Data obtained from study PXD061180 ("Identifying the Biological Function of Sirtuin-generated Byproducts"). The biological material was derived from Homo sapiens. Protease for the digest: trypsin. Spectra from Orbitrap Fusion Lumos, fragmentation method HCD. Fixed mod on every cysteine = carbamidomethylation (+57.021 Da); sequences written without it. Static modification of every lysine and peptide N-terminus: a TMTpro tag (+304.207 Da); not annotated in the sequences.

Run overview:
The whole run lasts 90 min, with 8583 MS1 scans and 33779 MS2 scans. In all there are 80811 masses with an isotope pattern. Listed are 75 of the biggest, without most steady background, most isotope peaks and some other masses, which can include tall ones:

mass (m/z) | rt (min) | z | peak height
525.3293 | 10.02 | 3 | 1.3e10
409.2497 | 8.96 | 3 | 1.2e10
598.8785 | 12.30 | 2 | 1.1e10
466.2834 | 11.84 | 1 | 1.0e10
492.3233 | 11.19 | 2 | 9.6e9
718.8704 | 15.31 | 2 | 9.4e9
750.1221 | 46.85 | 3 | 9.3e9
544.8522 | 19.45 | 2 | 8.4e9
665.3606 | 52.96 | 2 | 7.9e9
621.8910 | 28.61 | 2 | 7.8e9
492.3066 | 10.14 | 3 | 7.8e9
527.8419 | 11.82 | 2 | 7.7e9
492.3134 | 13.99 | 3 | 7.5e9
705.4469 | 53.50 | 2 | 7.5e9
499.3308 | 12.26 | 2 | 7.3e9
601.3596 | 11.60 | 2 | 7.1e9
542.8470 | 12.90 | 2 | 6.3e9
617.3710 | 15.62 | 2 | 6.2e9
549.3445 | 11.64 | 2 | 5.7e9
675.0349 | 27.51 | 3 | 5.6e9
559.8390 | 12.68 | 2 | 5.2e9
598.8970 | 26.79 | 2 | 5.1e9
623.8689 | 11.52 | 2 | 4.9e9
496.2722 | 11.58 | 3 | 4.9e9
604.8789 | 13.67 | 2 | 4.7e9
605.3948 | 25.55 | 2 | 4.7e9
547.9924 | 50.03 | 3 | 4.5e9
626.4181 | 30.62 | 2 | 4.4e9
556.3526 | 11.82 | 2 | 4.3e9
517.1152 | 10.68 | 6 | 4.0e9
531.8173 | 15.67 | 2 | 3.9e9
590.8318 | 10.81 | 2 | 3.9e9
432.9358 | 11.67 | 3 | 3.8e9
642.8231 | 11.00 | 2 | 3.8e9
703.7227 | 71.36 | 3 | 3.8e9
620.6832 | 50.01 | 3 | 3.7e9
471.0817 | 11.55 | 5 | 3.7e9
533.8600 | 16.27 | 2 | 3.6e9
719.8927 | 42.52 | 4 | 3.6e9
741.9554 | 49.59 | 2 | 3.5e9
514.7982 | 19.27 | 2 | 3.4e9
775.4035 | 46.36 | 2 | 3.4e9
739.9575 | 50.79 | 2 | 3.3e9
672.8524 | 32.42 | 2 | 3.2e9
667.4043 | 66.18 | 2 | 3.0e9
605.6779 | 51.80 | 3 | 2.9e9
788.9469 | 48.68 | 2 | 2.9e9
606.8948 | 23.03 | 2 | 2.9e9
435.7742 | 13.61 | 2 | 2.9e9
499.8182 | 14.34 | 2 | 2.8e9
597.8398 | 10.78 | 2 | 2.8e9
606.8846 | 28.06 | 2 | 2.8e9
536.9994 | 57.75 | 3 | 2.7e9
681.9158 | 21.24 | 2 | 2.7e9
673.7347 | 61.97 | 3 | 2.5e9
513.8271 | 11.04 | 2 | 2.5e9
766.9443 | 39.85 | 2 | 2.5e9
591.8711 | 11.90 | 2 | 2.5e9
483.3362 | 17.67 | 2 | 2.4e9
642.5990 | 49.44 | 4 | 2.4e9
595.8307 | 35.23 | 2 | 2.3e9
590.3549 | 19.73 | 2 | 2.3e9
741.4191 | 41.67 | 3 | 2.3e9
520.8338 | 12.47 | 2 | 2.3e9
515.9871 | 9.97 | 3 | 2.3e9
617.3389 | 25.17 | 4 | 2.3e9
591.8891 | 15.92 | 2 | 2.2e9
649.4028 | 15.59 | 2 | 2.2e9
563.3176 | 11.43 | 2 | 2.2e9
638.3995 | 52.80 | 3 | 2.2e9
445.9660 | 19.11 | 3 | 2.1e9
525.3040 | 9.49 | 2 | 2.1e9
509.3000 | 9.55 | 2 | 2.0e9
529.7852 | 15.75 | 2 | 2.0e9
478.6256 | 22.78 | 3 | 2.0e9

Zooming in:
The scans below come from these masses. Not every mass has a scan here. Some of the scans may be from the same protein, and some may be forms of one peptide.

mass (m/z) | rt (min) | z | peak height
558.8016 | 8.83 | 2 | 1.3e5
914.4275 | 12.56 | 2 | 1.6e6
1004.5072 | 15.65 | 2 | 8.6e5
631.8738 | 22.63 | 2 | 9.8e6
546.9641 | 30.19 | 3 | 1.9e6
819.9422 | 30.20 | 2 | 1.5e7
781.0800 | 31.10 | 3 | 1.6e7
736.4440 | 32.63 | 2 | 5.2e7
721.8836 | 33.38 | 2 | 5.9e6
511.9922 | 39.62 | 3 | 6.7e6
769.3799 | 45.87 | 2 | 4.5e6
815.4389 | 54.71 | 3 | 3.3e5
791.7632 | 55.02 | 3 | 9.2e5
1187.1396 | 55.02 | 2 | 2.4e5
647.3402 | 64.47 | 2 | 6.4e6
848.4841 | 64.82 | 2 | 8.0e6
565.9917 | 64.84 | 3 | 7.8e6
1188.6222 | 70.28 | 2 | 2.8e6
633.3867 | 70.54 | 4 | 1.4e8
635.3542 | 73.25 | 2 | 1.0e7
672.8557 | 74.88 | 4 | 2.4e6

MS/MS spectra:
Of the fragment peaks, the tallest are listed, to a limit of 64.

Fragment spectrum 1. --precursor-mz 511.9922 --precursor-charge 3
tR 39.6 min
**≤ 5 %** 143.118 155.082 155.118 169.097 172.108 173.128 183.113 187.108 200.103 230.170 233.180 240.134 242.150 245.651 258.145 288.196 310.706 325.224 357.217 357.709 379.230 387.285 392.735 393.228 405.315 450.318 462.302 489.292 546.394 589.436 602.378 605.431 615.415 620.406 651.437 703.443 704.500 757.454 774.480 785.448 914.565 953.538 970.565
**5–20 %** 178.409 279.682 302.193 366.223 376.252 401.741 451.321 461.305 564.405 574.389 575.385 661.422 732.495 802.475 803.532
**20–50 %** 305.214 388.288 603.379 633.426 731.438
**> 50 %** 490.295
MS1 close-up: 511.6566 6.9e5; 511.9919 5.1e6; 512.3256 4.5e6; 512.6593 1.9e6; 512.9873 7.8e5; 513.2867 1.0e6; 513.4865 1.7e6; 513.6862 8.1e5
Ranked matches:
#1 ANIQAVS[Dehydrated]LK | 90%
Source protein: Charged multivesicular body protein 2a (CHMP2A, O43633)
Annotation: 155.118 int. S[Dehydrated]L-CO, 169.097 int. VS[Dehydrated], 172.108 int. QA-CO, 183.113 int. S[Dehydrated]L, 200.103 int. QA, 240.134 int. AVS[Dehydrated], 242.150 int. IQ, 305.214 tag ion, 376.252 b_1, 451.321 y_1, 462.302 a_2, 490.295 b_2, 546.394 y_2-H2O, 564.405 y_2, 575.385 a_3, 603.379 b_3, 615.415 y_3-H2O, 633.426 y_3, 703.443 a_4, 731.438 b_4, 732.495 y_4, 774.480 a_5, 785.448 b_5-NH3, 802.475 b_5, 803.532 y_5, 914.565 y_6-NH3, 953.538 b_7-NH3, 970.565 b_7

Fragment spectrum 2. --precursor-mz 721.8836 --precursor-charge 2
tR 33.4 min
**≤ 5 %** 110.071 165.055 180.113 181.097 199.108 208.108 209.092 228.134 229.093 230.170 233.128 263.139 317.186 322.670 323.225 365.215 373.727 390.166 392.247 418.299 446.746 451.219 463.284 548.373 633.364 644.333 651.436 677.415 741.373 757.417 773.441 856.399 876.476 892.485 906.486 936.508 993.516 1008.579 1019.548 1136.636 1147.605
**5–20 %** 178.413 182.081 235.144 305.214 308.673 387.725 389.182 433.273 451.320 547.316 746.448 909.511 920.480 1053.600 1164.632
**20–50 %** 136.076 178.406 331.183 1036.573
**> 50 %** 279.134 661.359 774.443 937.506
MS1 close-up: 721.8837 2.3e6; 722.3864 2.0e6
Ranked matches:
#1 QNNLYVQPY | 99%
Source protein: Tetratricopeptide repeat protein 39C (TTC39C, Q8N584)
Annotation: 136.076 imm. Y, 182.081 y_1, 228.134 int. NL, 229.093 int. NN, 235.144 int. YV-CO, 263.139 int. YV, 279.134 y_2, 305.214 tag ion, 389.182 y_3-H2O, 390.166 y_3-NH3, 433.273 b_1, 547.316 b_2, 633.364 a_3, 644.333 b_3-NH3, 661.359 b_3, 746.448 a_4, 757.417 b_4-NH3, 774.443 b_4, 909.511 a_5, 920.480 b_5-NH3, 937.506 b_5, 1008.579 a_6, 1019.548 b_6-NH3, 1036.573 b_6, 1136.636 a_7, 1147.605 b_7-NH3, 1164.632 b_7

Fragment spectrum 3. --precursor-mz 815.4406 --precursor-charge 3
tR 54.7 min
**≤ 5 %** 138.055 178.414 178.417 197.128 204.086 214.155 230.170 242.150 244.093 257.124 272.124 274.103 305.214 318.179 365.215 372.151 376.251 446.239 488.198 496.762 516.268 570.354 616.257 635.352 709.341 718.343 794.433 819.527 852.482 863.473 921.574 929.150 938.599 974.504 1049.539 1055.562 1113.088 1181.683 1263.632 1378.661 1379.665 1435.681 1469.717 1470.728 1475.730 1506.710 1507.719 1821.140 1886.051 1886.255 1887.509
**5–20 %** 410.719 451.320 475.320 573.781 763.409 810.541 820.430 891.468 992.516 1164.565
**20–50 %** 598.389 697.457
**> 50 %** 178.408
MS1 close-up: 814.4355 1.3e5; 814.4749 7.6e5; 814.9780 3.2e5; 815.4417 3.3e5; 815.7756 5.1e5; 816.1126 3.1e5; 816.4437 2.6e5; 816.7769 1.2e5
Ranked matches:
#1 AVCQGATGDVDGAQIVFK | 99%
Source protein: Tetratricopeptide repeat protein 39C (TTC39C, Q8N584)
Annotation: 214.155 int. QI-CO, 242.150 int. QI, 244.093 int. DGA, 257.124 int. QGA, 272.124 int. GDV, 274.103 int. TGD, 305.214 tag ion, 372.151 int. DGAQ, 376.251 b_1, 451.320 y_1, 475.320 b_2, 598.389 y_2, 635.352 b_3, 697.457 y_3, 763.409 b_4, 810.541 y_4, 820.430 b_5, 863.473 a_6, 891.468 b_6, 921.574 y_5-NH3, 938.599 y_5, 974.504 b_7-H2O, 992.516 b_7, 1049.539 b_8, 1164.565 b_9, 1181.683 y_8, 1263.632 b_10, 1378.661 b_11, 1379.665 b_11 M+1, 1435.681 b_12, 1506.710 b_13

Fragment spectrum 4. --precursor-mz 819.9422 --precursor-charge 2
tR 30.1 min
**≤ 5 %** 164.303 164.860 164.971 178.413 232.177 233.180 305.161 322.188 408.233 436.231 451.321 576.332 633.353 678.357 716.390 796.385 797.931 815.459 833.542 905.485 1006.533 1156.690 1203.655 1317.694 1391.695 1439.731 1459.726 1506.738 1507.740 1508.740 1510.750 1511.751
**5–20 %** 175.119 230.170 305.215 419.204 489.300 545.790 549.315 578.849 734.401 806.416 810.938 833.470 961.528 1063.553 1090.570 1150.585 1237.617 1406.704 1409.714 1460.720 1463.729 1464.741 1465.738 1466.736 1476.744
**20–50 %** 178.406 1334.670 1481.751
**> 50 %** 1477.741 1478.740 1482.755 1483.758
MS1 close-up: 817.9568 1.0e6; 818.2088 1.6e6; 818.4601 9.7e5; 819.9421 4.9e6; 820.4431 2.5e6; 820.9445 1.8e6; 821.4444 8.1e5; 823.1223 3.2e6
Ranked matches:
#1 PSSGTVQELNFR | 99%
Source protein: Acetyl-CoA carboxylase 1 (ACACA, Q13085) (or a close relative)
Annotation: 175.119 y_1, 305.161 y_2-NH3, 305.215 tag ion, 322.188 y_2, 419.204 y_3-NH3, 436.231 y_3, 489.300 b_2, 549.315 y_4, 576.332 b_3, 633.353 b_4, 678.357 y_5, 716.390 b_5-H2O, 734.401 b_5, 806.416 y_6, 810.938 parent-H2O²⁺, 815.459 b_6-H2O, 833.470 b_6, 905.485 y_7, 961.528 b_7, 1006.533 y_8, 1063.553 y_9, 1090.570 b_8, 1150.585 y_10, 1203.655 b_9, 1237.617 y_11, 1317.694 b_10

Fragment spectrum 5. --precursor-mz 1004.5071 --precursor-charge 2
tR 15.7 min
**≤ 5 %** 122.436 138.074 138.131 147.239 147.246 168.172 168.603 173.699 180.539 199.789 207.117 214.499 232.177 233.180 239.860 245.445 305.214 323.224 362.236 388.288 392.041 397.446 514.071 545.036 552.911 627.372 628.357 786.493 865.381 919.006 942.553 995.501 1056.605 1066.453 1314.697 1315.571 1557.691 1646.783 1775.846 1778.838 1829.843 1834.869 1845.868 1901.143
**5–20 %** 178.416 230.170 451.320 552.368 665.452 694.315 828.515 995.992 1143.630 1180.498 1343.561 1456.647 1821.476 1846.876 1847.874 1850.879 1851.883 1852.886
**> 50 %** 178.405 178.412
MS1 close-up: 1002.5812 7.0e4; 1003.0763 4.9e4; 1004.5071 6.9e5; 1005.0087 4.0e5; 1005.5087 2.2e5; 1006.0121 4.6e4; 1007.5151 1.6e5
Ranked matches:
#1 GGCDGNSNNYLTK | 99%
Source protein: Kunitz-type protease inhibitor 2 (SPINT2, O43291)
Annotation: 305.214 tag ion, 362.236 b_1, 451.320 y_1, 552.368 y_2, 665.452 y_3, 694.315 b_4, 828.515 y_4, 865.381 b_6, 942.553 y_5, 995.501 parent-H2O²⁺, 995.992 parent-NH3²⁺, 1056.605 y_6, 1066.453 b_8, 1143.630 y_7, 1180.498 b_9, 1314.697 y_9, 1315.571 a_10, 1343.561 b_10, 1456.647 b_11, 1557.691 b_12, 1646.783 y_12

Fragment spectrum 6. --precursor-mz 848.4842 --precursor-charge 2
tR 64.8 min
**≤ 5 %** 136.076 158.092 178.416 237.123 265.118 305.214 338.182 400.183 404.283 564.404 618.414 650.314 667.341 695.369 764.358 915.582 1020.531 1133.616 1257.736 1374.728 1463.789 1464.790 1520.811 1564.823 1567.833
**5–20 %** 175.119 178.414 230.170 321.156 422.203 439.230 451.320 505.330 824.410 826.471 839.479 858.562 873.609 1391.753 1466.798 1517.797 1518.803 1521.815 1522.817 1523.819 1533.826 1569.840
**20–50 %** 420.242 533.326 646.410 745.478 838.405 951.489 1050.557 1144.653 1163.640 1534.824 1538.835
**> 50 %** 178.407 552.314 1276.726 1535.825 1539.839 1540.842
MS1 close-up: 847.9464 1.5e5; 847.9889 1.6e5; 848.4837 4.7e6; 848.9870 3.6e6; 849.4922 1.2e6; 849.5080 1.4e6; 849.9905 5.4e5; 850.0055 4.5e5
Ranked matches:
#1 DIIVIGNDITYR | 99%
Source protein: Acetyl-CoA carboxylase 1 (ACACA, Q13085)
Annotation: 136.076 imm. Y, 158.092 y_1-NH3, 175.119 y_1, 237.123 int. TY-CO, 265.118 int. TY, 305.214 tag ion, 321.156 y_2-NH3, 338.182 y_2, 400.183 int. IGND, 420.242 b_1, 422.203 y_3-NH3, 439.230 y_3, 505.330 a_2, 533.326 b_2, 552.314 y_4, 618.414 a_3, 646.410 b_3, 650.314 y_5-NH3, 667.341 y_5, 745.478 b_4, 764.358 y_6-NH3, 838.405 y_7, 839.479 parent-H2O²⁺, 858.562 b_5, 915.582 b_6, 951.489 y_8, 1050.557 y_9, 1144.653 b_8, 1163.640 y_10, 1257.736 b_9, 1276.726 y_11
Probably co-isolated: GGFEEPVLLK (2+), giving 451.320 y_1, 564.404 y_2, 695.369 b_4, 824.410 b_5, 873.609 y_5, 1020.531 b_7, 1133.616 b_8

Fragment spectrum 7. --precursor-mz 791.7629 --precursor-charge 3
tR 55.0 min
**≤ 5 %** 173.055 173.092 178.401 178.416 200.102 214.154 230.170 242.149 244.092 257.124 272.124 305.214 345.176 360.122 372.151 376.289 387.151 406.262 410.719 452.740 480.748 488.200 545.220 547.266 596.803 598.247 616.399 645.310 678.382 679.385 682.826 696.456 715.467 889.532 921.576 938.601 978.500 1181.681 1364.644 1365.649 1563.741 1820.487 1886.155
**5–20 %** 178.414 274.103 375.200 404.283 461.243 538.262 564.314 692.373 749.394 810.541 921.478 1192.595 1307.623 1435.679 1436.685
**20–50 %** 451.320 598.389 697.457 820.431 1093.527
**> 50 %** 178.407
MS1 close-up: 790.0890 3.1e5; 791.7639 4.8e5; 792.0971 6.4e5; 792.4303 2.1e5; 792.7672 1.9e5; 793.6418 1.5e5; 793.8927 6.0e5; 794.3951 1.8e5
Against scan 3, the neutral mass is about 71.03 Da lighter. Recurring here: that scan's y_1, y_2, y_3, y_4, y_5 and y_8. Moved by the same mass: scan 3's b_2 to 404.283 (b_1 here), b_3 to 564.314 (b_2 here), b_4 to 692.373 (b_3 here), b_5 to 749.394 (b_4 here), b_6 to 820.431 (b_5 here).
Ranked matches:
#1 VCQGATGDVDGAQIVFK | 99%
Source protein: Tetratricopeptide repeat protein 39C (TTC39C, Q8N584)
Annotation: 173.055 int. GD, 173.092 int. AT, 200.102 int. AQ, 214.154 int. QI-CO, 242.149 int. QI, 244.092 int. DGA, 257.124 int. QGA, 272.124 int. GDV, 274.103 int. TGD, 305.214 tag ion, 372.151 int. DGAQ, 376.289 a_1, 387.151 int. GDVD, 404.283 b_1, 451.320 y_1, 564.314 b_2, 598.389 y_2, 692.373 b_3, 697.457 y_3, 749.394 b_4, 810.541 y_4, 820.431 b_5, 921.478 b_6, 921.576 y_5-NH3, 938.601 y_5, 978.500 b_7, 1093.527 b_8, 1181.681 y_8, 1192.595 b_9, 1307.623 b_10, 1364.644 b_11, 1365.649 b_11 M+1, 1435.679 b_12, 1436.685 b_12 M+1, 1563.741 b_13

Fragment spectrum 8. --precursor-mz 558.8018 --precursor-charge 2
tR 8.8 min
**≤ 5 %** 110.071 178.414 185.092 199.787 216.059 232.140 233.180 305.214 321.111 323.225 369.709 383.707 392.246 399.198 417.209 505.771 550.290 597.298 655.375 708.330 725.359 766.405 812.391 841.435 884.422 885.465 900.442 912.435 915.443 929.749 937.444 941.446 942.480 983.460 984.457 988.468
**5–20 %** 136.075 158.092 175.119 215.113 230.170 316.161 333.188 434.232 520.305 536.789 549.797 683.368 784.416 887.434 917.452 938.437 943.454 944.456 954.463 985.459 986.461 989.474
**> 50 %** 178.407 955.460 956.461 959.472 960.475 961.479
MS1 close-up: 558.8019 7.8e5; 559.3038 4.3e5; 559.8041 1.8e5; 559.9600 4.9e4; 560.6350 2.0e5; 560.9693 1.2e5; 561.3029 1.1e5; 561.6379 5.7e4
Ranked matches:
#1 SQYTTGR | 99%
Source protein: DNA replication licensing factor MCM7 (MCM7, P33993)
Annotation: 136.075 imm. Y, 158.092 y_1-NH3, 175.119 y_1, 215.113 y_2-NH3, 232.140 y_2, 305.214 tag ion, 316.161 y_3-NH3, 333.188 y_3, 392.246 b_1, 417.209 y_4-NH3, 434.232 y_4, 520.305 b_2, 549.797 parent-H2O²⁺, 550.290 parent-NH3²⁺, 597.298 y_5, 655.375 a_3, 683.368 b_3, 708.330 y_6-NH3, 725.359 y_6, 766.405 b_4-H2O, 784.416 b_4, 885.465 b_5, 942.480 b_6

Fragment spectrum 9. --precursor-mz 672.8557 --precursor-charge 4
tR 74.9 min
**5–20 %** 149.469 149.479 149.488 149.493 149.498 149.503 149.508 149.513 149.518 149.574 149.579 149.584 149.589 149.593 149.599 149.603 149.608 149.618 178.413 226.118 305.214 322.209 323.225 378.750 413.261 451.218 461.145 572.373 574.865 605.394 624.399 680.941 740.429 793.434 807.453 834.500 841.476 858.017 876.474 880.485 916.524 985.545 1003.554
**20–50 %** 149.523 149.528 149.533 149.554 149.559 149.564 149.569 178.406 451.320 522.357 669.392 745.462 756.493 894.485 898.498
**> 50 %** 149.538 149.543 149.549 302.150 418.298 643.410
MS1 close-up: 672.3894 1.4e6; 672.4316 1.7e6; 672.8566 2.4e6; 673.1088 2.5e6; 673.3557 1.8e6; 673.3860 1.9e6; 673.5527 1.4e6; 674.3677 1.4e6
Ranked matches:
#1 LPGAICSLTCGGADIGTAM[Oxidation]AK | 99%
Source protein: Alpha-aminoadipic semialdehyde dehydrogenase (ALDH7A1, P49419)
Annotation: 226.118 int. PGA, 305.214 tag ion, 418.298 b_1, 451.320 y_1, 522.357 y_2, 572.373 b_3, 605.394 y_3-CH4SO, 643.410 b_4, 669.392 y_3, 740.429 y_4, 756.493 b_5, 834.500 y_6-CH4SO, 841.476 y_5, 880.485 y_6-H2O, 898.498 y_6, 916.524 b_6, 985.545 b_7-H2O, 1003.554 b_7

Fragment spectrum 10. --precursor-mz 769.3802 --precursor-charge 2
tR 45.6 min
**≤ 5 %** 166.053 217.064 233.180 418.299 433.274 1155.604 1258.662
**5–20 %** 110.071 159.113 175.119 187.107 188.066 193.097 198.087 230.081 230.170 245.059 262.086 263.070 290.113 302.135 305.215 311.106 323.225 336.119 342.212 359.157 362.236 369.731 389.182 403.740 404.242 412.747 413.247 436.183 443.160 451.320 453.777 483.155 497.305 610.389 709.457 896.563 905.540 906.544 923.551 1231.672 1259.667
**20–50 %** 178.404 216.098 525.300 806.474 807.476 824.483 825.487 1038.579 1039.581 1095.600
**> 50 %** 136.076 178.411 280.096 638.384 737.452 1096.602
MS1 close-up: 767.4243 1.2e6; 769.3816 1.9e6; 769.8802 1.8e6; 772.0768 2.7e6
Ranked matches:
#1 GYLVSVDGYM[Oxidation]N | 99%
Source protein: Small nuclear ribonucleoprotein F (SNRPF, P62306)
Annotation: 136.076 imm. Y, 159.113 int. VS-CO, 187.107 int. VS, 216.098 y_2-CH4SO, 262.086 y_2-H2O, 263.070 y_2-NH3, 280.096 y_2, 302.135 int. SVD, 305.215 tag ion, 311.106 int. YM[Oxidation], 336.119 int. DGY, 359.157 int. SVDG, 362.236 b_1, 436.183 y_4-CH4SO, 443.160 y_3, 483.155 y_4-NH3, 497.305 a_2, 525.300 b_2, 610.389 a_3, 638.384 b_3, 709.457 a_4, 737.452 b_4, 806.474 b_5-H2O, 824.483 b_5, 905.540 b_6-H2O, 906.544 b_6-H2O M+1, 923.551 b_6, 1038.579 b_7, 1095.600 b_8, 1258.662 b_9

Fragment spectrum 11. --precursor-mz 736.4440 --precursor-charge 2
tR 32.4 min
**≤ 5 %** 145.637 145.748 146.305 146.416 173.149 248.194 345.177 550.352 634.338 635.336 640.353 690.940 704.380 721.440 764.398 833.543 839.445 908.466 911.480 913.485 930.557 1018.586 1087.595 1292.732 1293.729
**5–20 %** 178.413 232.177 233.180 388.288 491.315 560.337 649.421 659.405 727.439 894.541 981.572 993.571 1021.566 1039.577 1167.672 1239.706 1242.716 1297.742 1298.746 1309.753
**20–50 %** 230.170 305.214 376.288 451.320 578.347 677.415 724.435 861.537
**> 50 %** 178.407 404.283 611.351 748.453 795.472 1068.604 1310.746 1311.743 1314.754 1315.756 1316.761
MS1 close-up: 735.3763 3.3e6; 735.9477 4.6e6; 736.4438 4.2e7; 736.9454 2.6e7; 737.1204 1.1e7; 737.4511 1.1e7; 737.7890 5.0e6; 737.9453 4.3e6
Ranked matches:
#1 VSSVALCK | 99%
Source protein: Importin-9 (IPO9, Q96P70)
Annotation: 305.214 tag ion, 345.177 int. SSVA, 376.288 a_1, 404.283 b_1, 451.320 y_1, 491.315 b_2, 550.352 a_3, 560.337 b_3-H2O, 578.347 b_3, 611.351 y_2, 649.421 a_4, 659.405 b_4-H2O, 677.415 b_4, 724.435 y_3, 727.439 parent-H2O²⁺, 748.453 b_5, 795.472 y_4, 833.543 a_6, 861.537 b_6, 894.541 y_5, 981.572 y_6, 993.571 a_7, 1021.566 b_7, 1068.604 y_7

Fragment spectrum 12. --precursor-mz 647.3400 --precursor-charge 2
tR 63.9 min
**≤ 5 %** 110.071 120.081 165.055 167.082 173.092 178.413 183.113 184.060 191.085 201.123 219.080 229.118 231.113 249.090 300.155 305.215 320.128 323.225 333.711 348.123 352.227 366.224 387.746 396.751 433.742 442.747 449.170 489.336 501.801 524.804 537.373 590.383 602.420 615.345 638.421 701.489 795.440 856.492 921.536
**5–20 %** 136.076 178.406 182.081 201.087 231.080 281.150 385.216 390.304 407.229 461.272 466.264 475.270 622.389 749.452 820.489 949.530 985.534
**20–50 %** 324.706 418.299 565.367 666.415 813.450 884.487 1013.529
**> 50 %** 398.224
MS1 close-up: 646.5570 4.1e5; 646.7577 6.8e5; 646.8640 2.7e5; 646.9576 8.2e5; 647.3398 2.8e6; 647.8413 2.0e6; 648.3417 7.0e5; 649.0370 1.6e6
Ranked matches:
#1 IFTM[Oxidation]AEVY | 99%
Source protein: Importin-9 (IPO9, Q96P70)
Annotation: 120.081 imm. F, 136.076 imm. Y, 182.081 y_1, 281.150 y_2, 300.155 int. AEV, 305.215 tag ion, 320.128 int. TM[Oxidation]A, 348.123 int. M[Oxidation]AE, 390.304 a_1, 418.299 b_1, 449.170 int. TM[Oxidation]AE, 537.373 a_2, 565.367 b_2, 615.345 parent-CH4SO²⁺, 638.421 a_3, 666.415 b_3, 749.452 b_4-CH4SO, 795.440 b_4-H2O, 813.450 b_4, 820.489 b_5-CH4SO, 856.492 a_5, 884.487 b_5, 949.530 b_6-CH4SO, 985.534 a_6, 1013.529 b_6

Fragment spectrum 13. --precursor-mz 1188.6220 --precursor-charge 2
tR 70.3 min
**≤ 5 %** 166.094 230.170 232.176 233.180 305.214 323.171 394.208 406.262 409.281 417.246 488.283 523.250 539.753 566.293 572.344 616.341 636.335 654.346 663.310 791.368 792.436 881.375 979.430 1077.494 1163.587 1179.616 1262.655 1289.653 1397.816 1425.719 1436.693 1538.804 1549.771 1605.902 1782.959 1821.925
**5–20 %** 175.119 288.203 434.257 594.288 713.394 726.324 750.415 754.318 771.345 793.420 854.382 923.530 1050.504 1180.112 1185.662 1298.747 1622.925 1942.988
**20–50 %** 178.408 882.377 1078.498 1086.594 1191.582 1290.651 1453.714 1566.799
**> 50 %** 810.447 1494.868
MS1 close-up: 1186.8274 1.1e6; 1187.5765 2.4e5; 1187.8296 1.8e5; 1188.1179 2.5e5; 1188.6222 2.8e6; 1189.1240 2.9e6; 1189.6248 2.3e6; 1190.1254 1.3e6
Ranked matches:
#1 ECCQPVLVYIPPQAELR | 99%
Source protein: Acetyl-CoA carboxylase 1 (ACACA, Q13085)
Annotation: 175.119 y_1, 288.203 y_2, 305.214 tag ion, 323.171 int. PPQ, 394.208 int. PPQA, 406.262 a_1, 409.281 int. PVLV, 417.246 y_3, 434.257 b_1, 488.283 y_4, 523.250 int. PPQAE, 566.293 a_2, 572.344 int. PVLVY, 594.288 b_2, 616.341 y_5, 636.335 int. PPQAEL, 713.394 y_6, 726.324 a_3, 754.318 b_3, 792.436 y_7-H2O, 793.420 y_7-NH3, 810.447 y_7, 854.382 a_4, 882.377 b_4, 923.530 y_8, 979.430 b_5, 1050.504 a_6, 1078.498 b_6, 1086.594 y_9, 1163.587 a_7, 1179.616 parent-H2O²⁺, 1180.112 parent-NH3²⁺, 1185.662 y_10, 1191.582 b_7, 1262.655 a_8, 1290.651 b_8, 1298.747 y_11, 1397.816 y_12, 1425.719 a_9, 1436.693 b_9-NH3, 1453.714 b_9, 1494.868 y_13, 1538.804 a_10, 1549.771 b_10-NH3, 1566.799 b_10, 1605.902 y_14-NH3, 1622.925 y_14, 1782.959 y_15, 1942.988 y_16

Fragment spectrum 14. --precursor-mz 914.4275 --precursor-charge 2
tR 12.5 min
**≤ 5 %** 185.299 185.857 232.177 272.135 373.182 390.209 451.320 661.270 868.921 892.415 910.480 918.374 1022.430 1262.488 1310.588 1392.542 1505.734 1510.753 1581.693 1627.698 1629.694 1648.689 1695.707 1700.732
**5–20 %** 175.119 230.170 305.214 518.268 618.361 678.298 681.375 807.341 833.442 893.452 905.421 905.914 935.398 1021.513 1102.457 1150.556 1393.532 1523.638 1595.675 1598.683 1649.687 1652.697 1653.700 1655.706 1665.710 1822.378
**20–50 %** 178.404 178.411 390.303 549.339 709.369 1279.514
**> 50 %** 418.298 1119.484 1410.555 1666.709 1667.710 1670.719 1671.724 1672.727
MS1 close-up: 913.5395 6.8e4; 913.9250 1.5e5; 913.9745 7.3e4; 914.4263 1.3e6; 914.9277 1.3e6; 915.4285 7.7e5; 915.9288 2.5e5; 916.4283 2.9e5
Ranked matches:
#1 IMCPSQECQTNR | 99%
Source protein: DNA replication licensing factor MCM7 (MCM7, P33993)
Annotation: 175.119 y_1, 272.135 y_2-NH3, 305.214 tag ion, 373.182 y_3-NH3, 390.209 y_3, 390.303 a_1, 418.298 b_1, 518.268 y_4, 549.339 b_2, 661.270 y_5-NH3, 678.298 y_5, 681.375 a_3, 709.369 b_3, 807.341 y_6, 893.452 b_5, 905.421 parent-H2O²⁺, 905.914 parent-NH3²⁺, 918.374 y_7-NH3, 935.398 y_7, 1021.513 b_6, 1022.430 y_8, 1102.457 y_9-NH3, 1119.484 y_9, 1150.556 b_7, 1262.488 y_10-NH3, 1279.514 y_10, 1310.588 b_8, 1392.542 y_11-H2O, 1393.532 y_11-NH3, 1410.555 y_11

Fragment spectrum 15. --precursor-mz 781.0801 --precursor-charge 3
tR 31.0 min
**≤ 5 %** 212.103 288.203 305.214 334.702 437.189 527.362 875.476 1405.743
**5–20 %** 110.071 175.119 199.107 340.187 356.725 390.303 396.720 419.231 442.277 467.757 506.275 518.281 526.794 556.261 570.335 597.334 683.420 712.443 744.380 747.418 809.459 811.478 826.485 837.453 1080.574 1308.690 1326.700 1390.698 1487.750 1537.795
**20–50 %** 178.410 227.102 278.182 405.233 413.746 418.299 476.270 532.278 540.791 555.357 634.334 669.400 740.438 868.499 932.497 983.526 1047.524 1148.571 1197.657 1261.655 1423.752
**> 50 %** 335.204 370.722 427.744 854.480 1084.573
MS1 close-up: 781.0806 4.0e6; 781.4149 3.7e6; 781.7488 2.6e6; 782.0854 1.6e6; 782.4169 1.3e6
Ranked matches:
#1 IHNANPELTDGQIQAM[Oxidation]LR | 99%
Source protein: Acetyl-CoA carboxylase 1 (ACACA, Q13085)
Annotation: 110.071 imm. H, 175.119 y_1, 199.107 int. PE-CO, 212.103 int. NP, 227.102 int. PE, 278.182 b_2²⁺, 288.203 y_2, 305.214 tag ion, 335.204 b_3²⁺, 340.187 int. PEL, 370.722 b_4²⁺, 390.303 a_1, 418.299 b_1, 419.231 b_5-NH3²⁺, 427.744 b_5²⁺, 437.189 int. HNAN, 442.277 y_4-CH4SO, 467.757 b_6-NH3²⁺, 476.270 b_6²⁺, 506.275 y_4, 527.362 a_2, 532.278 b_7-NH3²⁺, 540.791 b_7²⁺, 555.357 b_2, 556.261 int. PELTD, 570.335 y_5-CH4SO, 597.334 b_8²⁺, 634.334 y_5, 669.400 b_3, 683.420 y_6-CH4SO, 712.443 a_4, 740.438 b_4, 744.380 y_13²⁺, 747.418 y_6, 811.478 y_7-CH4SO, 826.485 a_5, 837.453 b_5-NH3, 854.480 b_5, 868.499 y_8-CH4SO, 875.476 y_7, 932.497 y_8, 983.526 y_9-CH4SO, 1047.524 y_9, 1080.574 b_7, 1084.573 y_10-CH4SO, 1148.571 y_10, 1197.657 y_11-CH4SO, 1261.655 y_11, 1326.700 y_12-CH4SO, 1390.698 y_12, 1423.752 y_13-CH4SO, 1487.750 y_13, 1537.795 y_14-CH4SO

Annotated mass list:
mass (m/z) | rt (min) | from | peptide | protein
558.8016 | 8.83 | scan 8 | SQYTTGR | MCM7
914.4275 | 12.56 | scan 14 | IMCPSQECQTNR | MCM7
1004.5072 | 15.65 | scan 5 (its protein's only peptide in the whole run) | GGCDGNSNNYLTK | SPINT2 (rests on one peptide)
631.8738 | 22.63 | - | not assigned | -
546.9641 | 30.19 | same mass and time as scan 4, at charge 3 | PSSGTVQELNFR | ACACA (or a close relative)
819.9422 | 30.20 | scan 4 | PSSGTVQELNFR | ACACA (or a close relative)
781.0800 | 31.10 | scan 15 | IHNANPELTDGQIQAM[Oxidation]LR | ACACA
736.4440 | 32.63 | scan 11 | VSSVALCK | IPO9
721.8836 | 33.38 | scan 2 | QNNLYVQPY | TTC39C
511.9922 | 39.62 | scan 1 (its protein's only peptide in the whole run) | ANIQAVS[Dehydrated]LK | CHMP2A (rests on one peptide)
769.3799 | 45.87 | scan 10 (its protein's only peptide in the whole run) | GYLVSVDGYM[Oxidation]N | SNRPF (rests on one peptide)
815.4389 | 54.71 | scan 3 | AVCQGATGDVDGAQIVFK | TTC39C
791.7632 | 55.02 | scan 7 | VCQGATGDVDGAQIVFK | TTC39C
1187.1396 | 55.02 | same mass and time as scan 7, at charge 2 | VCQGATGDVDGAQIVFK | TTC39C
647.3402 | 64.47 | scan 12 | IFTM[Oxidation]AEVY | IPO9
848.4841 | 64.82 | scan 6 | DIIVIGNDITYR | ACACA
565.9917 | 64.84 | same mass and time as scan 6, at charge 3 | DIIVIGNDITYR | ACACA
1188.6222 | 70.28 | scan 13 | ECCQPVLVYIPPQAELR | ACACA
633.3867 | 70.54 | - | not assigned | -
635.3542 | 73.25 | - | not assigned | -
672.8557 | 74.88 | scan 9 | LPGAICSLTCGGADIGTAM[Oxidation]AK | ALDH7A1

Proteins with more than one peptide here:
- Scans 2, 3 and 7: 3 peptides of Tetratricopeptide repeat protein 39C (TTC39C, Q8N584). These scans cover residues 395-412 and 519-527 of its 583 residues.
- Scans 4, 6, 13 and 15: 4 peptides of Acetyl-CoA carboxylase 1 (ACACA, Q13085). These scans cover residues 521-532, 1676-1687, 2073-2089 and 2232-2249 of its 2346 residues. 1 of the peptides could also come from a close relative.
- Scans 8 and 14: 2 peptides of DNA replication licensing factor MCM7 (MCM7, P33993). These scans cover residues 204-215 and 401-407 of its 719 residues.
- Scans 11 and 12: 2 peptides of Importin-9 (IPO9, Q96P70). These scans cover residues 196-203 and 858-865 of its 1041 residues.